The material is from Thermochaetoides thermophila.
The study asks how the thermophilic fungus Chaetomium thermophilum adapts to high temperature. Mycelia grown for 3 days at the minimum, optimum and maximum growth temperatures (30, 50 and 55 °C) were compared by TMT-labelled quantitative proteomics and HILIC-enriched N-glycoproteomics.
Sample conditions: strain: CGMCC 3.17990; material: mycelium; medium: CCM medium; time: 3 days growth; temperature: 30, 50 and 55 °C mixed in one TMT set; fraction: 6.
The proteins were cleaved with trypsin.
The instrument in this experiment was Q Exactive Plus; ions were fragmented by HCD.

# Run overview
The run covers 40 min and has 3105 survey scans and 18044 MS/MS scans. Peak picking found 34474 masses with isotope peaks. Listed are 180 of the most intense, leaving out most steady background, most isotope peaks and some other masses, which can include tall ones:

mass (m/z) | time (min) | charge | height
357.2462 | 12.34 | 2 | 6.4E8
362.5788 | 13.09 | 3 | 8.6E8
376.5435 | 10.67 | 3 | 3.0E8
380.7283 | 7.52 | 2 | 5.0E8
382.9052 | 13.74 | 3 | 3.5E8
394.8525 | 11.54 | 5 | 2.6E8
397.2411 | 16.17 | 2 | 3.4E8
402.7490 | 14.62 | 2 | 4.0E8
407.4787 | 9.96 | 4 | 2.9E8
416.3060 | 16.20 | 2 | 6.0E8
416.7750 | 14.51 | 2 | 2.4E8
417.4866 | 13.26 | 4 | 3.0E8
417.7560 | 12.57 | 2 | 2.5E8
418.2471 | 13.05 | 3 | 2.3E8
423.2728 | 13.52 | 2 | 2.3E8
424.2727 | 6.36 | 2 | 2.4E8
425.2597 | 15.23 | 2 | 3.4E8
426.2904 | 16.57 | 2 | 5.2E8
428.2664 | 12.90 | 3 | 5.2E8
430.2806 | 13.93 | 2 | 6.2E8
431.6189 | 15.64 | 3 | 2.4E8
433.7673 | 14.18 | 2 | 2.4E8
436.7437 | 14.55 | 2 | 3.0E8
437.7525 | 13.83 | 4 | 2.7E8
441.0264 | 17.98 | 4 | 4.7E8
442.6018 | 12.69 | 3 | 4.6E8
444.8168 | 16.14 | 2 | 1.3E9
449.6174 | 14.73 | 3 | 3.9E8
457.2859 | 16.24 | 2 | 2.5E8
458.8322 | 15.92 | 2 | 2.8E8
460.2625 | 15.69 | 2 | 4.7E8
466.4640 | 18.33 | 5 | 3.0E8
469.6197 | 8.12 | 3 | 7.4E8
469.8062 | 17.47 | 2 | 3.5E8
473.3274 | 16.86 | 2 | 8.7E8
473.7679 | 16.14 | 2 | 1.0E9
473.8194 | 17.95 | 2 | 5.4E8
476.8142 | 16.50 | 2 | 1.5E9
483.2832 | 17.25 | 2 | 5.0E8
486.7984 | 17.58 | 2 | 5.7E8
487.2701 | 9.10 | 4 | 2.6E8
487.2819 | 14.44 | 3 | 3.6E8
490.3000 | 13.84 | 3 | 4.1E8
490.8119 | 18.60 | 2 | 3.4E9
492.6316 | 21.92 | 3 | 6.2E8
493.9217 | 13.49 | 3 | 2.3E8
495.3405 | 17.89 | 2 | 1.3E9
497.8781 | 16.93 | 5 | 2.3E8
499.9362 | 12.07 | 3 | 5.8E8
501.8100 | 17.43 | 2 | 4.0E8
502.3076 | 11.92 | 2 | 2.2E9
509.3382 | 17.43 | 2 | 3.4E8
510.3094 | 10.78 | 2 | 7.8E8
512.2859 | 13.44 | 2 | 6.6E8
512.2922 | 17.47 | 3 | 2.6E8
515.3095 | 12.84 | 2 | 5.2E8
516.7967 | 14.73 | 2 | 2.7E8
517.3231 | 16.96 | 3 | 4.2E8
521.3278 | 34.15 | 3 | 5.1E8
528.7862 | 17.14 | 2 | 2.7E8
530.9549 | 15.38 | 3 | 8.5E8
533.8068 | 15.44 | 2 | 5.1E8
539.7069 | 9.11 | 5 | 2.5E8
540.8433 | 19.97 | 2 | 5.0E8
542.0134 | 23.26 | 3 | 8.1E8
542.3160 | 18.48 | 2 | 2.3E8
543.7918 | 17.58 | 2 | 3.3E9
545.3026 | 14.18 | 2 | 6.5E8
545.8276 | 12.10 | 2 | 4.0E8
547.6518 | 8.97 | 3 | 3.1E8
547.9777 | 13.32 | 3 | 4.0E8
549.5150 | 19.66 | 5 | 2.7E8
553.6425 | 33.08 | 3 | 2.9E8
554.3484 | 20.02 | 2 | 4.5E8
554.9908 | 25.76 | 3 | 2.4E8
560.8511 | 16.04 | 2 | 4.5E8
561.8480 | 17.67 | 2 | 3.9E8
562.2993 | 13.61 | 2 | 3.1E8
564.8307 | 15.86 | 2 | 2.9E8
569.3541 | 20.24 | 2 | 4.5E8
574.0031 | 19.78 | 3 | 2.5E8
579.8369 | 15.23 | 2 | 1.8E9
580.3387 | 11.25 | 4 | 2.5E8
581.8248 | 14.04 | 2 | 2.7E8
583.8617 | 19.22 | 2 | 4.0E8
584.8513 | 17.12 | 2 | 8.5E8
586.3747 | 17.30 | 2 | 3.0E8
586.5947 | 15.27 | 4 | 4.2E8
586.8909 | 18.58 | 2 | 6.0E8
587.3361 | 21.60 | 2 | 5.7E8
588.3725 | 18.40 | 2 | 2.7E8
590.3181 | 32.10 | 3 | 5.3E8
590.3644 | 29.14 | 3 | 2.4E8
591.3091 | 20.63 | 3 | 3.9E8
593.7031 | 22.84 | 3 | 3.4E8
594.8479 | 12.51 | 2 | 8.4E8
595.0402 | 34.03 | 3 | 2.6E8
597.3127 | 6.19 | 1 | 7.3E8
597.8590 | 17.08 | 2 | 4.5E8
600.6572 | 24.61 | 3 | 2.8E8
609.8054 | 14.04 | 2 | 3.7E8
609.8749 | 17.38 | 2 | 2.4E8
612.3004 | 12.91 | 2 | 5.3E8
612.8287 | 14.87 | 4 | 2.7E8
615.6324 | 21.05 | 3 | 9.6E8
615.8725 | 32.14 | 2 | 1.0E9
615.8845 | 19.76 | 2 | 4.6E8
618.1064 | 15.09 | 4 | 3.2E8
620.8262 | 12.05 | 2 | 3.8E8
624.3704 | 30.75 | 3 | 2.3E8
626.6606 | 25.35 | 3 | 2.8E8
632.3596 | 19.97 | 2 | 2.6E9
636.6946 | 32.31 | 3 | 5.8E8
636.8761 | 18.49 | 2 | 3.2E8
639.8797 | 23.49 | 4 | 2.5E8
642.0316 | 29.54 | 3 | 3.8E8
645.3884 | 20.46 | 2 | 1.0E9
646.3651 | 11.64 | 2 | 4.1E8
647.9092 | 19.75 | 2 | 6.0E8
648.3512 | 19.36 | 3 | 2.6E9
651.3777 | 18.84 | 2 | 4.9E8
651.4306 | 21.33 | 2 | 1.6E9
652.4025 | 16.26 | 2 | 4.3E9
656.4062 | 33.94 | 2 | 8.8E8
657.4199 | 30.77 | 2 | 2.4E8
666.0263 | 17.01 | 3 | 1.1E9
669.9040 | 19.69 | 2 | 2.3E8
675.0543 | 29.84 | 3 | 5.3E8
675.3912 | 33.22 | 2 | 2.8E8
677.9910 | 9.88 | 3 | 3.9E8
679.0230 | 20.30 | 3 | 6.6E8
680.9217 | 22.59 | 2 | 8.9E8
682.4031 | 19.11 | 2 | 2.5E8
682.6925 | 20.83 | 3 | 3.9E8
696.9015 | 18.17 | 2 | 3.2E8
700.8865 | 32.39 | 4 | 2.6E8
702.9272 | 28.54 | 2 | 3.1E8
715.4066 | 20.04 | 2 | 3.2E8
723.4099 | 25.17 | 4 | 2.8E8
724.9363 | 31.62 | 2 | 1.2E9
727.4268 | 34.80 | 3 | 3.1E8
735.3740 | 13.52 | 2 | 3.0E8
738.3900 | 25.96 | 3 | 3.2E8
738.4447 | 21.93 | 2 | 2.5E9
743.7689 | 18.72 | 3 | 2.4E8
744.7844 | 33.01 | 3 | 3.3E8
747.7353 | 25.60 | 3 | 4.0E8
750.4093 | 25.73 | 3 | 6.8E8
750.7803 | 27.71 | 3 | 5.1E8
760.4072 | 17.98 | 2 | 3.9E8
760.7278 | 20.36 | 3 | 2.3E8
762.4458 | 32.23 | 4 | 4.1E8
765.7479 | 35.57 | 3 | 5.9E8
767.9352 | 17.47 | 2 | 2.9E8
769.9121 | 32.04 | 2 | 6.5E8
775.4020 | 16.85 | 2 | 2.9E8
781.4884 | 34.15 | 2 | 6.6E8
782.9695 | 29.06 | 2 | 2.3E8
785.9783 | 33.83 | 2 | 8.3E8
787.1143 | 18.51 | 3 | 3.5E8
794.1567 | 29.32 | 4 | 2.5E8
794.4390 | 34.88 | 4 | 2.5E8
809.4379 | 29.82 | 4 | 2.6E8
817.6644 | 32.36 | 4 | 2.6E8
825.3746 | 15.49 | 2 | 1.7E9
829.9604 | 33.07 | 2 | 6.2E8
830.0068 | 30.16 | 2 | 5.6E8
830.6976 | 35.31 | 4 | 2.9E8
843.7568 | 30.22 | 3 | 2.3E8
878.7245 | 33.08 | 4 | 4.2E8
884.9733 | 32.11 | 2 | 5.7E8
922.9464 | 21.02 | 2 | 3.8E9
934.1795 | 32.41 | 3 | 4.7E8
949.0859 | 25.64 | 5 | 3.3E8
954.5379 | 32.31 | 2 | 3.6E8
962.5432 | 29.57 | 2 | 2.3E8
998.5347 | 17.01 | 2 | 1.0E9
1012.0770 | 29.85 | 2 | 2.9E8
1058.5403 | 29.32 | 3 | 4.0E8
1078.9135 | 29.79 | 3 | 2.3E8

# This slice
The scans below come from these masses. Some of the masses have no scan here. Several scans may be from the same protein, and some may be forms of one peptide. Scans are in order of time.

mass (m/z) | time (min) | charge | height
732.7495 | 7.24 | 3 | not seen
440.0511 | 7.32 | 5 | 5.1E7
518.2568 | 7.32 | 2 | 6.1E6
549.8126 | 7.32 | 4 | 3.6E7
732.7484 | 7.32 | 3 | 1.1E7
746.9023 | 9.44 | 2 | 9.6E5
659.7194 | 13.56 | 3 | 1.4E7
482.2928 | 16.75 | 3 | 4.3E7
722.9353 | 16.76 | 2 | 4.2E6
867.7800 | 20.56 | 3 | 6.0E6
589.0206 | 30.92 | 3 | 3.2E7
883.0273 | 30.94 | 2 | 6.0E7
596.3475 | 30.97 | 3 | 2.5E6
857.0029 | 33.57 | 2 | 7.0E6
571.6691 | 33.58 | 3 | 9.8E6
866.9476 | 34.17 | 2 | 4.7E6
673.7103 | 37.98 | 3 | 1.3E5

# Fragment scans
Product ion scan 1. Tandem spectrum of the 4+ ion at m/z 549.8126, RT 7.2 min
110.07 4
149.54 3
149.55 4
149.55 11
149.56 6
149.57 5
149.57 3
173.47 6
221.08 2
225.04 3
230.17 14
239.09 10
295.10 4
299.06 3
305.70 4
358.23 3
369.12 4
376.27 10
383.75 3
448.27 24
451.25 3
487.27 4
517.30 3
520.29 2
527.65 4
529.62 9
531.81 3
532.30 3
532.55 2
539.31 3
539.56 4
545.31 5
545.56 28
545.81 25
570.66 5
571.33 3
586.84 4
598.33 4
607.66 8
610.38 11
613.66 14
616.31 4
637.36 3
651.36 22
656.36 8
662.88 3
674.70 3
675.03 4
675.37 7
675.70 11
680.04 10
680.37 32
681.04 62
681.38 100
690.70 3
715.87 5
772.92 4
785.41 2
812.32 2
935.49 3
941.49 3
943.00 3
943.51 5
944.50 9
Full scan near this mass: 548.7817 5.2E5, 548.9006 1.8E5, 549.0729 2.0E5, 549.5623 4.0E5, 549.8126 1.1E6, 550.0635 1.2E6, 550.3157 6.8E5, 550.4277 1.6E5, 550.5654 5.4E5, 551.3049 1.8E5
Peptide: [+229.1629]-QEEQAK[+229.1629]EERPHK[+229.1629] (0.99)
Source protein: Thiosulfate sulfurtransferase-like protein (CTHT_0029770, G0S8G2, Chaetomium thermophilum)
Identified fragments: 545.56 precursor-NH3++++, 545.81 precursor-NH3++++ iso1, 448.27 y5++, 651.36 b7++, 230.17 tag ion, 610.38 y3+, 376.27 y1+, 529.62 b9+++, 607.66 b11+++, 545.31 precursor-H2O++++, 715.87 b8++, 570.66 y10+++, 586.84 b6++, 305.70 y3++, 616.31 b3+, 527.65 y9+++, 110.07 imm. H, 487.27 b2+, 383.75 y4++, 358.23 b1+, 785.41 b9-NH3++

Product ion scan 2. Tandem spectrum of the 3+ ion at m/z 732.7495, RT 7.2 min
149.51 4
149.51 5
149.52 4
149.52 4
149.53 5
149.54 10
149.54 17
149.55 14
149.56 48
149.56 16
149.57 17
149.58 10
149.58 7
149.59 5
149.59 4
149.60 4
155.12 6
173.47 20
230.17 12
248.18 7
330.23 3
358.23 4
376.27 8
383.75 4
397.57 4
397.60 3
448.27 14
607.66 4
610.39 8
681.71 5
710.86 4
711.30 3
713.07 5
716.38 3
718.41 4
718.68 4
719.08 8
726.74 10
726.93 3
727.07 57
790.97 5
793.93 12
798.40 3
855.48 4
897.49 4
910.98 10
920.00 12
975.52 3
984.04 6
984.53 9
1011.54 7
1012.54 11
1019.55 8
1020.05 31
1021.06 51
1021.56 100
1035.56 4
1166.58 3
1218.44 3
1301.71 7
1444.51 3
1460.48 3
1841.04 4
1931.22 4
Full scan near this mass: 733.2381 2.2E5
Same neutral mass as scan 1, in a different charge state and at about the same time. Shared peaks include scan 1's b1+, y1+, y3+, y4++ and y5++.
Peptide: [+229.1629]-QEEQAK[+229.1629]EERPHK[+229.1629] (0.99)
Source protein: Thiosulfate sulfurtransferase-like protein (CTHT_0029770, G0S8G2, Chaetomium thermophilum)
Identified fragments: 727.07 precursor-NH3+++, 448.27 y5++, 230.17 tag ion, 793.93 b9++, 920.00 y11++, 726.74 precursor-H2O+++, 910.98 b11++, 376.27 y1+, 610.39 y3+, 1301.71 b7+, 790.97 y9++, 358.23 b1+, 383.75 y4++, 855.48 y10++, 330.23 a1+, 726.93 y8++

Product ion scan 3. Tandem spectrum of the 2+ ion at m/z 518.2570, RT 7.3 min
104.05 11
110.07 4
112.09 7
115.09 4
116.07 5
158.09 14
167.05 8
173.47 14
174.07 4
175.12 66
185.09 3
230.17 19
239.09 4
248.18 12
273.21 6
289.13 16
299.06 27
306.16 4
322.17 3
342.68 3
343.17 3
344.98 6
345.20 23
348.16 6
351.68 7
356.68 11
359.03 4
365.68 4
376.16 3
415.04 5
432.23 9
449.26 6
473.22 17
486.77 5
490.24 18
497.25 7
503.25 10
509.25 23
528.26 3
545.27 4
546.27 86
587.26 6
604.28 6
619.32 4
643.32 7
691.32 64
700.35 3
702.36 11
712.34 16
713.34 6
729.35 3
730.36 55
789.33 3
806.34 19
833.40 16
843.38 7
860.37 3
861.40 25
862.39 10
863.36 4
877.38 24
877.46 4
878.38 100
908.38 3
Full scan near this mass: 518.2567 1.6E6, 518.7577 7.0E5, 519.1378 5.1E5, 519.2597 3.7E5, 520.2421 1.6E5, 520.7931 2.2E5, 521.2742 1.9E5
Peptide: [+229.1629]-DSNPSMR (0.99)
Source protein: Probable acetate kinase (CTHT_0010030, G0S0H4, Chaetomium thermophilum)
Identified fragments: 546.27 b3+, 175.12 y1+, 691.32 y6+, 730.36 b5+, 861.40 b6+, 509.25 precursor-H2O++, 345.20 b1+, 230.17 tag ion, 490.24 y4+, 473.22 y4-NH3+, 712.34 b5-H2O+, 833.40 a6+, 289.13 y2-NH3+, 158.09 y1-NH3+, 104.05 imm. M, 702.36 a5+, 432.23 b2+, 643.32 b4+, 843.38 b6-H2O+, 112.09 imm. R-NH3, 587.26 y5-NH3+, 604.28 y5+, 306.16 y2+, 185.09 int PS, 528.26 b3-H2O+, 376.16 y3-NH3+

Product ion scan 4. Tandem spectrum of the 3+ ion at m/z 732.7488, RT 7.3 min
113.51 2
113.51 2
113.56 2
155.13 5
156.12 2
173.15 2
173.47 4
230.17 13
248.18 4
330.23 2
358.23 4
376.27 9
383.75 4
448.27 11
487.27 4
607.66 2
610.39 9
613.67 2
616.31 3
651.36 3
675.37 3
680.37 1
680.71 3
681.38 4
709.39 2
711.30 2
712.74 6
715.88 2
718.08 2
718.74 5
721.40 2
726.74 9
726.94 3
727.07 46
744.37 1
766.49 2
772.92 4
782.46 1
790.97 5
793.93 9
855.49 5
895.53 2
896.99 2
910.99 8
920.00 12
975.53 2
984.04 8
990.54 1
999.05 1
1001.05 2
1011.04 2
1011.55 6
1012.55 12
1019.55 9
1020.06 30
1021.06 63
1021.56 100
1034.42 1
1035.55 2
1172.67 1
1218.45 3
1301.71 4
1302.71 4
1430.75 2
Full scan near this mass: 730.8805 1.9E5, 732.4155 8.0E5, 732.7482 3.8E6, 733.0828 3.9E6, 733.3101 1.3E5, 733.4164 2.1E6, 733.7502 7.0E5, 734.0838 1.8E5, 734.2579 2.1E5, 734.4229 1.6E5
The same precursor as scan 2 and at about the same time. The peaks in common include scan 2's y1+, y3+, y4++, y5++, y8++, y9++, y10++ and y11++.
Peptide: [+229.1629]-QEEQAK[+229.1629]EERPHK[+229.1629] (0.99)
Source protein: Thiosulfate sulfurtransferase-like protein (CTHT_0029770, G0S8G2, Chaetomium thermophilum)
Identified fragments: 727.07 precursor-NH3+++, 230.17 tag ion, 920.00 y11++, 448.27 y5++, 610.39 y3+, 793.93 b9++, 376.27 y1+, 726.74 precursor-H2O+++, 910.99 b11++, 855.49 y10++, 790.97 y9++, 383.75 y4++, 358.23 b1+, 487.27 b2+, 1302.71 b7+ iso1, 1301.71 b7+, 616.31 b3+, 651.36 b7++, 726.94 y8++, 715.88 b8++, 330.23 a1+, 895.53 y5+, 1430.75 b8+, 766.49 y4+, 1172.67 b6+, 782.46 y9-NH3++, 744.37 b4+

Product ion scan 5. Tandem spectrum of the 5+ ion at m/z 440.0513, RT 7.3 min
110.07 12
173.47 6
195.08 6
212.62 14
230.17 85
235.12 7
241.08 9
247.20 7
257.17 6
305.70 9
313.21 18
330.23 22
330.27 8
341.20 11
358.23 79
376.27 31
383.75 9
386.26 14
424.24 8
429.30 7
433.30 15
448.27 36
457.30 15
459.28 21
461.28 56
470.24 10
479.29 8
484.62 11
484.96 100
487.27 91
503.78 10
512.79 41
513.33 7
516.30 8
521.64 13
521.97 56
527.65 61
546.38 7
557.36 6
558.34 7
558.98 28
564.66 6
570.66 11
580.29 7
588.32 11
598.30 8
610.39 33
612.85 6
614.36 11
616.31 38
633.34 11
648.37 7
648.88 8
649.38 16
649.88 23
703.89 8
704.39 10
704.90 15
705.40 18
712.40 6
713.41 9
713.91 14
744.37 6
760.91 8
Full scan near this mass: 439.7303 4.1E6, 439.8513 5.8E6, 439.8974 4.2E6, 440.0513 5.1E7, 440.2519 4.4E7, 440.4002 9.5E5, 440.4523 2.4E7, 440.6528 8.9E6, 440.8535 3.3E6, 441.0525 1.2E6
The same neutral mass as scan 1, in a different charge state and at about the same time. Shared peaks include scan 1's b3+, y1+, y3+, y3++, y4++, y5++, y9+++ and y10+++.
Peptide: [+229.1629]-QEEQAK[+229.1629]EERPHK[+229.1629] (0.99)
Source protein: Thiosulfate sulfurtransferase-like protein (CTHT_0029770, G0S8G2, Chaetomium thermophilum)
Identified fragments: 484.96 y8+++, 487.27 b2+, 230.17 tag ion, 358.23 b1+, 527.65 y9+++, 461.28 y7+++, 512.79 y6++, 616.31 b3+, 448.27 y5++, 610.39 y3+, 376.27 y1+, 330.23 a1+, 459.28 a2+, 110.07 imm. H, 570.66 y10+++, 588.32 a3+, 470.24 b2-NH3+, 503.78 y6-H2O++, 305.70 y3++, 383.75 y4++, 598.30 b3-H2O+, 513.33 y2+, 429.30 int AK[+229.1629], 558.34 int AK[+229.1629]E, 235.12 int PH, 744.37 b4+, 557.36 int QAK[+229.1629], 257.17 y2++

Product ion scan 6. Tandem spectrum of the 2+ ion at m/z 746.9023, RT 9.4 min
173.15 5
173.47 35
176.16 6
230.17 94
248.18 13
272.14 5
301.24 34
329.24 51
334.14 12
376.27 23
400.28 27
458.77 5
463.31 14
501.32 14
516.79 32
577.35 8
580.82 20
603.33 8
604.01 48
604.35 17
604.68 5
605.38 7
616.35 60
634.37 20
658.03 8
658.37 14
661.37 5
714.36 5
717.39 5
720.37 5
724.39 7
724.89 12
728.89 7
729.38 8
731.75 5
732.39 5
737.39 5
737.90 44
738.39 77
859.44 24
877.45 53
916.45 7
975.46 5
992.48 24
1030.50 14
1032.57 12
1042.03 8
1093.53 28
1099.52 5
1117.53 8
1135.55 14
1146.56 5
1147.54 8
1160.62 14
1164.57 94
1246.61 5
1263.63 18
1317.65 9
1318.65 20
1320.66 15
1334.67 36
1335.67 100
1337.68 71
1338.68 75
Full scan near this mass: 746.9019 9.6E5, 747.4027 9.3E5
Peptide: [+229.1629]-VATDENGNSK[+229.1629] (0.99)
Source protein: Polyadenylate-binding protein (CTHT_0042990, G0SAP2, Chaetomium thermophilum)
Identified fragments: 230.17 tag ion, 1164.57 y9+, 738.39 precursor-NH3++, 616.35 b4+, 877.45 y6+, 329.24 b1+, 737.90 precursor-H2O++, 301.24 a1+, 1093.53 y8+, 400.28 b2+, 992.48 y7+, 859.44 b6+, 376.27 y1+, 634.37 y4+, 501.32 b3+, 1030.50 b8+, 463.31 y2+, 1117.53 b9+, 1147.54 y9-NH3+, 577.35 y3+, 916.45 b7+, 975.46 y7-NH3+, 1146.56 y9-H2O+, 1099.52 b9-H2O+

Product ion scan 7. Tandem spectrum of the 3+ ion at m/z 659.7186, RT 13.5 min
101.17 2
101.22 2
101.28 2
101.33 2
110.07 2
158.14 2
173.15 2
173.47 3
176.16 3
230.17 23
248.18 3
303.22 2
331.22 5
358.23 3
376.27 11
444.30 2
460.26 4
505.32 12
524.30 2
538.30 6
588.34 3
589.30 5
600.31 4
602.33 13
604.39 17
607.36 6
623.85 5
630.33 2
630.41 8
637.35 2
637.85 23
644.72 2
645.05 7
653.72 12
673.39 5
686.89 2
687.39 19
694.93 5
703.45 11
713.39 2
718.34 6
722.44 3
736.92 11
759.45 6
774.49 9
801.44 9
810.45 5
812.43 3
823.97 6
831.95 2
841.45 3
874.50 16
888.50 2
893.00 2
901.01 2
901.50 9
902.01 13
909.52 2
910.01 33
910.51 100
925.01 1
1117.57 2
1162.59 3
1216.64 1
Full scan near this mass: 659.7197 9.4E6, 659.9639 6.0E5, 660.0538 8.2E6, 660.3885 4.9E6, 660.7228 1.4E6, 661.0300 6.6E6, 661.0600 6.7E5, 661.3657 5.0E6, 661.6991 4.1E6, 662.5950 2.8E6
Peptide: [+229.1629]-TEEEK[+229.1629]QAVVEK[+229.1629] (0.99)
Source protein: Glutathione S-transferase-like protein (CTHT_0011210, G0S0T9, Chaetomium thermophilum)
Identified fragments: 230.17 tag ion, 637.85 b7++, 687.39 b8++, 604.39 y3+, 602.33 b6++, 653.72 precursor-H2O+++, 505.32 y2+, 376.27 y1+, 703.45 y4+, 736.92 b9++, 801.44 b10++, 774.49 y5+, 630.41 y7++, 759.45 y9++, 538.30 b5++, 823.97 y10++, 718.34 b4+, 589.30 b3+, 694.93 y8++, 331.22 b1+, 460.26 b2+, 303.22 a1+

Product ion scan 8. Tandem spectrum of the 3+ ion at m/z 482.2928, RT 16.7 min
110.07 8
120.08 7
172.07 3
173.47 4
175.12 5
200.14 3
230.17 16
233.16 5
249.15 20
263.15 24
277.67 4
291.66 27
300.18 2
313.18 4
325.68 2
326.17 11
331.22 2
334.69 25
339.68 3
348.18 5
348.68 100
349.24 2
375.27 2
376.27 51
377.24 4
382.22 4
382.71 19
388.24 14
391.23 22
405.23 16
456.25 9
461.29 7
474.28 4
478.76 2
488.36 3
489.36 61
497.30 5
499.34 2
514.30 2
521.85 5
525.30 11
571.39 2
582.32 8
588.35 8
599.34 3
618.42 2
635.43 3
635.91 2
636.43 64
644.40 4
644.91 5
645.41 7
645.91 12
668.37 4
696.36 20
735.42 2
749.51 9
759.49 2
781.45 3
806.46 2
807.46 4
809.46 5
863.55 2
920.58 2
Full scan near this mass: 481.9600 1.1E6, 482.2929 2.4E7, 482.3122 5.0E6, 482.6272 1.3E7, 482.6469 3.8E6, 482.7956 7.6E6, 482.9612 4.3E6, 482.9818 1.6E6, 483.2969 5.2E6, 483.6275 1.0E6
Peptide: [+229.1629]-TGHGNIFIK[+229.1629] (0.99)
Source protein: Polyadenylate-binding protein (CTHT_0042990, G0SAP2, Chaetomium thermophilum)
Identified fragments: 348.68 b5++, 636.43 y3+, 489.36 y2+, 376.27 y1+, 291.66 b4++, 263.15 b3++, 696.36 b5+, 405.23 b6++, 230.17 tag ion, 388.24 b2+, 525.30 b3+, 749.51 y4+, 582.32 b4+, 110.07 imm. H, 120.08 imm. F, 497.30 a3+, 668.37 a5+, 339.68 b5-H2O++, 172.07 int GN, 920.58 y6+, 863.55 y5+, 478.76 b7++, 331.22 b1+, 618.42 y3-H2O+

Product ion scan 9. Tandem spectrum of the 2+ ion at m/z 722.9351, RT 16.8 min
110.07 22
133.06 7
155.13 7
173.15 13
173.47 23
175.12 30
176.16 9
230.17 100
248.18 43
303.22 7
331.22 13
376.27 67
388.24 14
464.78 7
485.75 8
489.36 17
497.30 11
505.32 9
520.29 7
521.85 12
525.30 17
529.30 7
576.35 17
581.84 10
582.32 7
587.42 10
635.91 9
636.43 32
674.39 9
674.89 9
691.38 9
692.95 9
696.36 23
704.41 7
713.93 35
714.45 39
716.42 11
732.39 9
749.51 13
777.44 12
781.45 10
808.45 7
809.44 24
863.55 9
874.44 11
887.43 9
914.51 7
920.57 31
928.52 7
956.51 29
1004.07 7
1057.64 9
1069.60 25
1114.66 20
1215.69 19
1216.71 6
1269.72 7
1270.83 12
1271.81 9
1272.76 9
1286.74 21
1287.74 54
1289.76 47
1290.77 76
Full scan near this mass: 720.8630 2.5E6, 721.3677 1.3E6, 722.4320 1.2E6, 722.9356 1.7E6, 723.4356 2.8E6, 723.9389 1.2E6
Same neutral mass as scan 8, at another charge and at about the same time. The peaks in common include scan 8's b4+, b5+, y1+, y2+, y3+, y4+, y5+ and y6+.
Peptide: [+229.1629]-TGHGNIFIK[+229.1629] (0.99)
Source protein: Polyadenylate-binding protein (CTHT_0042990, G0SAP2, Chaetomium thermophilum)
Identified fragments: 230.17 tag ion, 376.27 y1+, 713.93 precursor-H2O++, 636.43 y3+, 920.57 y6+, 956.51 b7+, 1069.60 b8+, 809.44 b6+, 696.36 b5+, 110.07 imm. H, 1114.66 y8+, 525.30 b3+, 489.36 y2+, 388.24 b2+, 331.22 b1+, 749.51 y4+, 497.30 a3+, 781.45 a6+, 1057.64 y7+, 863.55 y5+, 582.32 b4+, 303.22 a1+, 928.52 a7+

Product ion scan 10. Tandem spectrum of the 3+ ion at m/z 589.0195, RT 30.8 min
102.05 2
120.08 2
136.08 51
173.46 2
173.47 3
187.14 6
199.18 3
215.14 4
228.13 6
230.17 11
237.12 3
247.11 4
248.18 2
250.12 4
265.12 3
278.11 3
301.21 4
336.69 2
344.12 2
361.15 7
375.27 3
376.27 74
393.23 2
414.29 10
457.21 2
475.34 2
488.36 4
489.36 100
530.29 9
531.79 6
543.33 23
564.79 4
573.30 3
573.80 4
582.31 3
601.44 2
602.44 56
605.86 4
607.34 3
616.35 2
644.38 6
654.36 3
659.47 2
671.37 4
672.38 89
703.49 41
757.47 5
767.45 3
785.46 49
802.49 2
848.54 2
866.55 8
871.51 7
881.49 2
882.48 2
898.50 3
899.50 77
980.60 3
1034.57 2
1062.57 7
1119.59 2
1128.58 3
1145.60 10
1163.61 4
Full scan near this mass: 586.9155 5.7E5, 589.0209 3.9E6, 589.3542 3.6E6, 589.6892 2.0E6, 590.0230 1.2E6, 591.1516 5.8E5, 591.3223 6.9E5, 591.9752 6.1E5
Peptide: [+229.1629]-ALEELNYTLIK[+229.1629] (0.99)
Source protein: Polyadenylate-binding protein (CTHT_0042990, G0SAP2, Chaetomium thermophilum)
Identified fragments: 489.36 y2+, 672.38 b4+, 899.50 b6+, 376.27 y1+, 602.44 y3+, 136.08 imm. Y, 785.46 b5+, 703.49 y4+, 543.33 b3+, 230.17 tag ion, 1145.60 b8-H2O+, 414.29 b2+, 866.55 y5+, 1062.57 b7+, 871.51 a6+, 644.38 a4+, 187.14 int TL-CO, 228.13 int LN, 757.47 a5+, 301.21 b1+, 1163.61 b8+, 247.11 int YT-H2O, 215.14 int TL, 250.12 int NY-CO, 767.45 b5-H2O+, 265.12 int YT, 654.36 b4-H2O+, 237.12 int YT-CO, 278.11 int NY, 980.60 y6+, 882.48 b6-NH3+, 881.49 b6-H2O+, 848.54 y5-H2O+, 102.05 imm. E, 1034.57 a7+

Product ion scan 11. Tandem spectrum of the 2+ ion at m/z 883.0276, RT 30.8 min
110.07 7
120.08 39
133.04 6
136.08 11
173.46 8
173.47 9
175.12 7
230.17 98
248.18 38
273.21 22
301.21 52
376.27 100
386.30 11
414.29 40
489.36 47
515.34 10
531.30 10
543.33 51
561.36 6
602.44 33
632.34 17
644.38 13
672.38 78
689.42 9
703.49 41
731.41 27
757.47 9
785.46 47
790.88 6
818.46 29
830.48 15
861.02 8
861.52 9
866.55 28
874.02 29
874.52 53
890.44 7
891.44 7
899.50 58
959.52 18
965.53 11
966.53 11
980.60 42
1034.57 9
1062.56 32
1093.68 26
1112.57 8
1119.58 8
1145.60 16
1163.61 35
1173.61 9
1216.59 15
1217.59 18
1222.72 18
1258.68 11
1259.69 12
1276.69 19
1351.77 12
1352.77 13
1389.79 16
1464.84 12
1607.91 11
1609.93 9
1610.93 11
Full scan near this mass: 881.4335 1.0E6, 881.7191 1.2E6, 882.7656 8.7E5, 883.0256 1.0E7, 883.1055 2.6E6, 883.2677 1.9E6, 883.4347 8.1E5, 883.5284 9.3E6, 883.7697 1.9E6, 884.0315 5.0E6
The same neutral mass as scan 10, in a different charge state and at about the same time. Shared peaks include that scan's b7+, b8+, y1+, y2+, y3+, y4+, y5+ and y6+.
Peptide: [+229.1629]-ALEELNYTLIK[+229.1629] (0.99)
Source protein: Polyadenylate-binding protein (CTHT_0042990, G0SAP2, Chaetomium thermophilum)
Identified fragments: 376.27 y1+, 230.17 tag ion, 672.38 b4+, 899.50 b6+, 874.52 precursor-NH3++, 301.21 b1+, 543.33 b3+, 489.36 y2+, 785.46 b5+, 980.60 y6+, 703.49 y4+, 414.29 b2+, 1163.61 b8+, 602.44 y3+, 1062.56 b7+, 874.02 precursor-H2O++, 866.55 y5+, 1093.68 y7+, 273.21 a1+, 1276.69 b9+, 1222.72 y8+, 1389.79 b10+, 1145.60 b8-H2O+, 644.38 a4+, 1352.77 y9+ iso1, 1351.77 y9+, 1259.69 b9-H2O+ iso1, 1464.84 y10+, 136.08 imm. Y, 1258.68 b9-H2O+, 386.30 a2+, 515.34 a3+, 1034.57 a7+

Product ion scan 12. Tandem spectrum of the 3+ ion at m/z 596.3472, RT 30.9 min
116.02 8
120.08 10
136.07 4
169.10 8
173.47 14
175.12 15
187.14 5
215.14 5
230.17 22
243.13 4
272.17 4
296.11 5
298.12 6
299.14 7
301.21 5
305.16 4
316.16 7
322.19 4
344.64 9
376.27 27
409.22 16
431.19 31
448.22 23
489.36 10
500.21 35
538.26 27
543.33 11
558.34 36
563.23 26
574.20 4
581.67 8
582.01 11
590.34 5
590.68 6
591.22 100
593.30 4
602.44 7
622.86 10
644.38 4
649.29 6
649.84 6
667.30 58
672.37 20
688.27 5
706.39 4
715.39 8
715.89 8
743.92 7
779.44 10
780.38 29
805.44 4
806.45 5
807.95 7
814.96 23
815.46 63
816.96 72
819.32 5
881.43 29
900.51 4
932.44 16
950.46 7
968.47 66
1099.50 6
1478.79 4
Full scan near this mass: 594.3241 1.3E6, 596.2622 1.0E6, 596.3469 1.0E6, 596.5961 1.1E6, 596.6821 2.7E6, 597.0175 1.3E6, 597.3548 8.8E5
Peptide: no reliable match

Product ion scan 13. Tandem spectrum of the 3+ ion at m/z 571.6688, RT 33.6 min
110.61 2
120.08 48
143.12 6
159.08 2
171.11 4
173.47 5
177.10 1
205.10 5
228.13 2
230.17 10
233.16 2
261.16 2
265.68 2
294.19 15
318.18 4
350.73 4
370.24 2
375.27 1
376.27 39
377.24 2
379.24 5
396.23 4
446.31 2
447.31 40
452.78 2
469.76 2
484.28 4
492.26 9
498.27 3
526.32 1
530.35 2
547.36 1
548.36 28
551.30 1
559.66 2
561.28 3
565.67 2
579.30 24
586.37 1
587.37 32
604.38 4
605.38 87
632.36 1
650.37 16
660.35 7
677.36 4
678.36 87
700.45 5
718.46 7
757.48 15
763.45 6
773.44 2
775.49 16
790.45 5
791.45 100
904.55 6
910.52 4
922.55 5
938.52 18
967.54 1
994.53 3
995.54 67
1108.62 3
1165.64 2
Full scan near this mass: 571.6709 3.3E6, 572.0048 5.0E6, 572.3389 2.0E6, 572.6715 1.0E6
Peptide: [+229.1629]-FN[+0.9840]SVLFGLGTAK[+229.1629] (0.99)
Source protein: Glutathione S-transferase-like protein (CTHT_0011210, G0S0T9, Chaetomium thermophilum)
Identified fragments: 791.45 b5+, 678.36 b4+, 605.38 y4+, 995.54 b7+, 120.08 imm. F, 447.31 y2+, 376.27 y1+, 587.37 y4-H2O+, 548.36 y3+, 579.30 b3+, 938.52 b6+, 775.49 y6+, 650.37 a4+, 294.19 y4-H2O++, 757.48 y6-H2O+, 230.17 tag ion, 492.26 b2+, 660.35 b4-H2O+, 718.46 y5+, 763.45 a5+, 904.55 y7-H2O+, 143.12 int GL-CO, 379.24 y6-H2O++, 205.10 int FG, 700.45 y5-H2O+, 922.55 y7+, 350.73 y5-H2O++, 171.11 int GL, 318.18 int LFG, 910.52 a6+, 561.28 b3-H2O+, 1108.62 b8+, 261.16 int LF, 159.08 int GT, 377.24 b1+, 773.44 b5-H2O+, 233.16 int LF-CO, 530.35 y3-H2O+, 452.78 y7-H2O++, 565.67 precursor-H2O+++, 1165.64 b9+, 228.13 int GLG, 265.68 y3-H2O++, 967.54 a7+, 551.30 a3+, 177.10 int FG-CO

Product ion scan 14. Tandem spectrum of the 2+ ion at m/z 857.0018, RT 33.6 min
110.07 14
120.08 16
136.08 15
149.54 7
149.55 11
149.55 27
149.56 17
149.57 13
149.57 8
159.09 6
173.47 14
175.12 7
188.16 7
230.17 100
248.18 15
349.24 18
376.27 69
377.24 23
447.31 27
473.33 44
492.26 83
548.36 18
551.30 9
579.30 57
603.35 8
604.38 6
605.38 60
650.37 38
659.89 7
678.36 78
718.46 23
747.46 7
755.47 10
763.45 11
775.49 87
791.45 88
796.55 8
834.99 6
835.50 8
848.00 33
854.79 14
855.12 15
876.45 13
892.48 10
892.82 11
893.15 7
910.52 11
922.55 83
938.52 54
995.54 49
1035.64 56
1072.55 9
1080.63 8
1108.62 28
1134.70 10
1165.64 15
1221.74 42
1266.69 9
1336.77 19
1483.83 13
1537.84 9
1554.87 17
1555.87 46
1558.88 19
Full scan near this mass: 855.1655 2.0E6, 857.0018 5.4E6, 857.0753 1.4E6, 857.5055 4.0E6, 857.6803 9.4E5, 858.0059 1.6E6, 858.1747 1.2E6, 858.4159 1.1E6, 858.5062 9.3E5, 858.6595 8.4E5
The same neutral mass as scan 13, in a different charge state and at about the same time. Shared peaks include that scan's b9+, y1+, y2+, y3+, y4+, y5+, y6+ and y7+.
Peptide: [+229.1629]-FN[+0.9840]SVLFGLGTAK[+229.1629] (0.99)
Source protein: Glutathione S-transferase-like protein (CTHT_0011210, G0S0T9, Chaetomium thermophilum)
Identified fragments: 230.17 tag ion, 791.45 b5+, 775.49 y6+, 492.26 b2+, 922.55 y7+, 678.36 b4+, 376.27 y1+, 605.38 y4+, 579.30 b3+, 1035.64 y8+, 938.52 b6+, 995.54 b7+, 1221.74 y10+, 650.37 a4+, 848.00 precursor-H2O++, 1108.62 b8+, 447.31 y2+, 718.46 y5+, 377.24 b1+, 1336.77 y11+, 548.36 y3+, 349.24 a1+, 120.08 imm. F, 1165.64 b9+, 763.45 a5+, 910.52 a6+, 1134.70 y9+, 1266.69 b10+, 551.30 a3+, 1080.63 a8+

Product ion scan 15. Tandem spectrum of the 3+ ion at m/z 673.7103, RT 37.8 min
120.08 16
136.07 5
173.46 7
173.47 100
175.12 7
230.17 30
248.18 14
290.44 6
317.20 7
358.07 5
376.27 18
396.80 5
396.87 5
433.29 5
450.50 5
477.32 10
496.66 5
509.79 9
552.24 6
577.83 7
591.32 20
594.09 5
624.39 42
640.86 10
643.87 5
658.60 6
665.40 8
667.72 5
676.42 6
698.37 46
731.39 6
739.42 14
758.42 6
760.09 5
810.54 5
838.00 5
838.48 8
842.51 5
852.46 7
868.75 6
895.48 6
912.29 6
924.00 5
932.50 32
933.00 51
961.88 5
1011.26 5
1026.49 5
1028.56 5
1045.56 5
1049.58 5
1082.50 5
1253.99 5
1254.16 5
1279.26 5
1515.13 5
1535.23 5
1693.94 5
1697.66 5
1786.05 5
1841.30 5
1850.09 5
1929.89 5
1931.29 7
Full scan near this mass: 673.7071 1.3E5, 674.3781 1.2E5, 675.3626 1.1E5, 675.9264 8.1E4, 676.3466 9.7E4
Peptide: no peptide assigned

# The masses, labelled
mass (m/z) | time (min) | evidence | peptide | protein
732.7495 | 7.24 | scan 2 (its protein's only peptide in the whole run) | [+229.1629]-QEEQAK[+229.1629]EERPHK[+229.1629] | Thiosulfate sulfurtransferase-like protein (G0S8G2) (rests on one peptide)
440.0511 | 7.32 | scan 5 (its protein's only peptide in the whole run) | [+229.1629]-QEEQAK[+229.1629]EERPHK[+229.1629] | Thiosulfate sulfurtransferase-like protein (G0S8G2) (rests on one peptide)
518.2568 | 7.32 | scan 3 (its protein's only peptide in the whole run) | [+229.1629]-DSNPSMR | Probable acetate kinase (G0S0H4) (rests on one peptide)
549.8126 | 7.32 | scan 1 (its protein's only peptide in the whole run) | [+229.1629]-QEEQAK[+229.1629]EERPHK[+229.1629] | Thiosulfate sulfurtransferase-like protein (G0S8G2) (rests on one peptide)
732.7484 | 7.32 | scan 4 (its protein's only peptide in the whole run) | [+229.1629]-QEEQAK[+229.1629]EERPHK[+229.1629] | Thiosulfate sulfurtransferase-like protein (G0S8G2) (rests on one peptide)
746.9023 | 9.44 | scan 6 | [+229.1629]-VATDENGNSK[+229.1629] | Polyadenylate-binding protein (G0SAP2)
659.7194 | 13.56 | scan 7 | [+229.1629]-TEEEK[+229.1629]QAVVEK[+229.1629] | Glutathione S-transferase-like protein (G0S0T9)
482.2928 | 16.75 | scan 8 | [+229.1629]-TGHGNIFIK[+229.1629] | Polyadenylate-binding protein (G0SAP2)
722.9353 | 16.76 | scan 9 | [+229.1629]-TGHGNIFIK[+229.1629] | Polyadenylate-binding protein (G0SAP2)
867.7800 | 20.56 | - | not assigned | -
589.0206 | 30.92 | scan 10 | [+229.1629]-ALEELNYTLIK[+229.1629] | Polyadenylate-binding protein (G0SAP2)
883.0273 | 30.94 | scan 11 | [+229.1629]-ALEELNYTLIK[+229.1629] | Polyadenylate-binding protein (G0SAP2)
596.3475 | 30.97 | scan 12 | not assigned | -
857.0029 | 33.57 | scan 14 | [+229.1629]-FN[+0.9840]SVLFGLGTAK[+229.1629] | Glutathione S-transferase-like protein (G0S0T9)
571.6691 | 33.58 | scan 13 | [+229.1629]-FN[+0.9840]SVLFGLGTAK[+229.1629] | Glutathione S-transferase-like protein (G0S0T9)
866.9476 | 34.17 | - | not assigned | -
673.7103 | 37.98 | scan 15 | not assigned | -

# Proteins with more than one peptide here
- Scans 6, 8, 9, 10 and 11: 3 peptides of Polyadenylate-binding protein (CTHT_0042990, G0SAP2, Chaetomium thermophilum). These scans cover residues 125-135, 153-161 and 187-196 of its 777 residues.
- Scans 7, 13 and 14: 2 peptides of Glutathione S-transferase-like protein (CTHT_0011210, G0S0T9, Chaetomium thermophilum). These scans cover residues 112-134 of its 234 residues.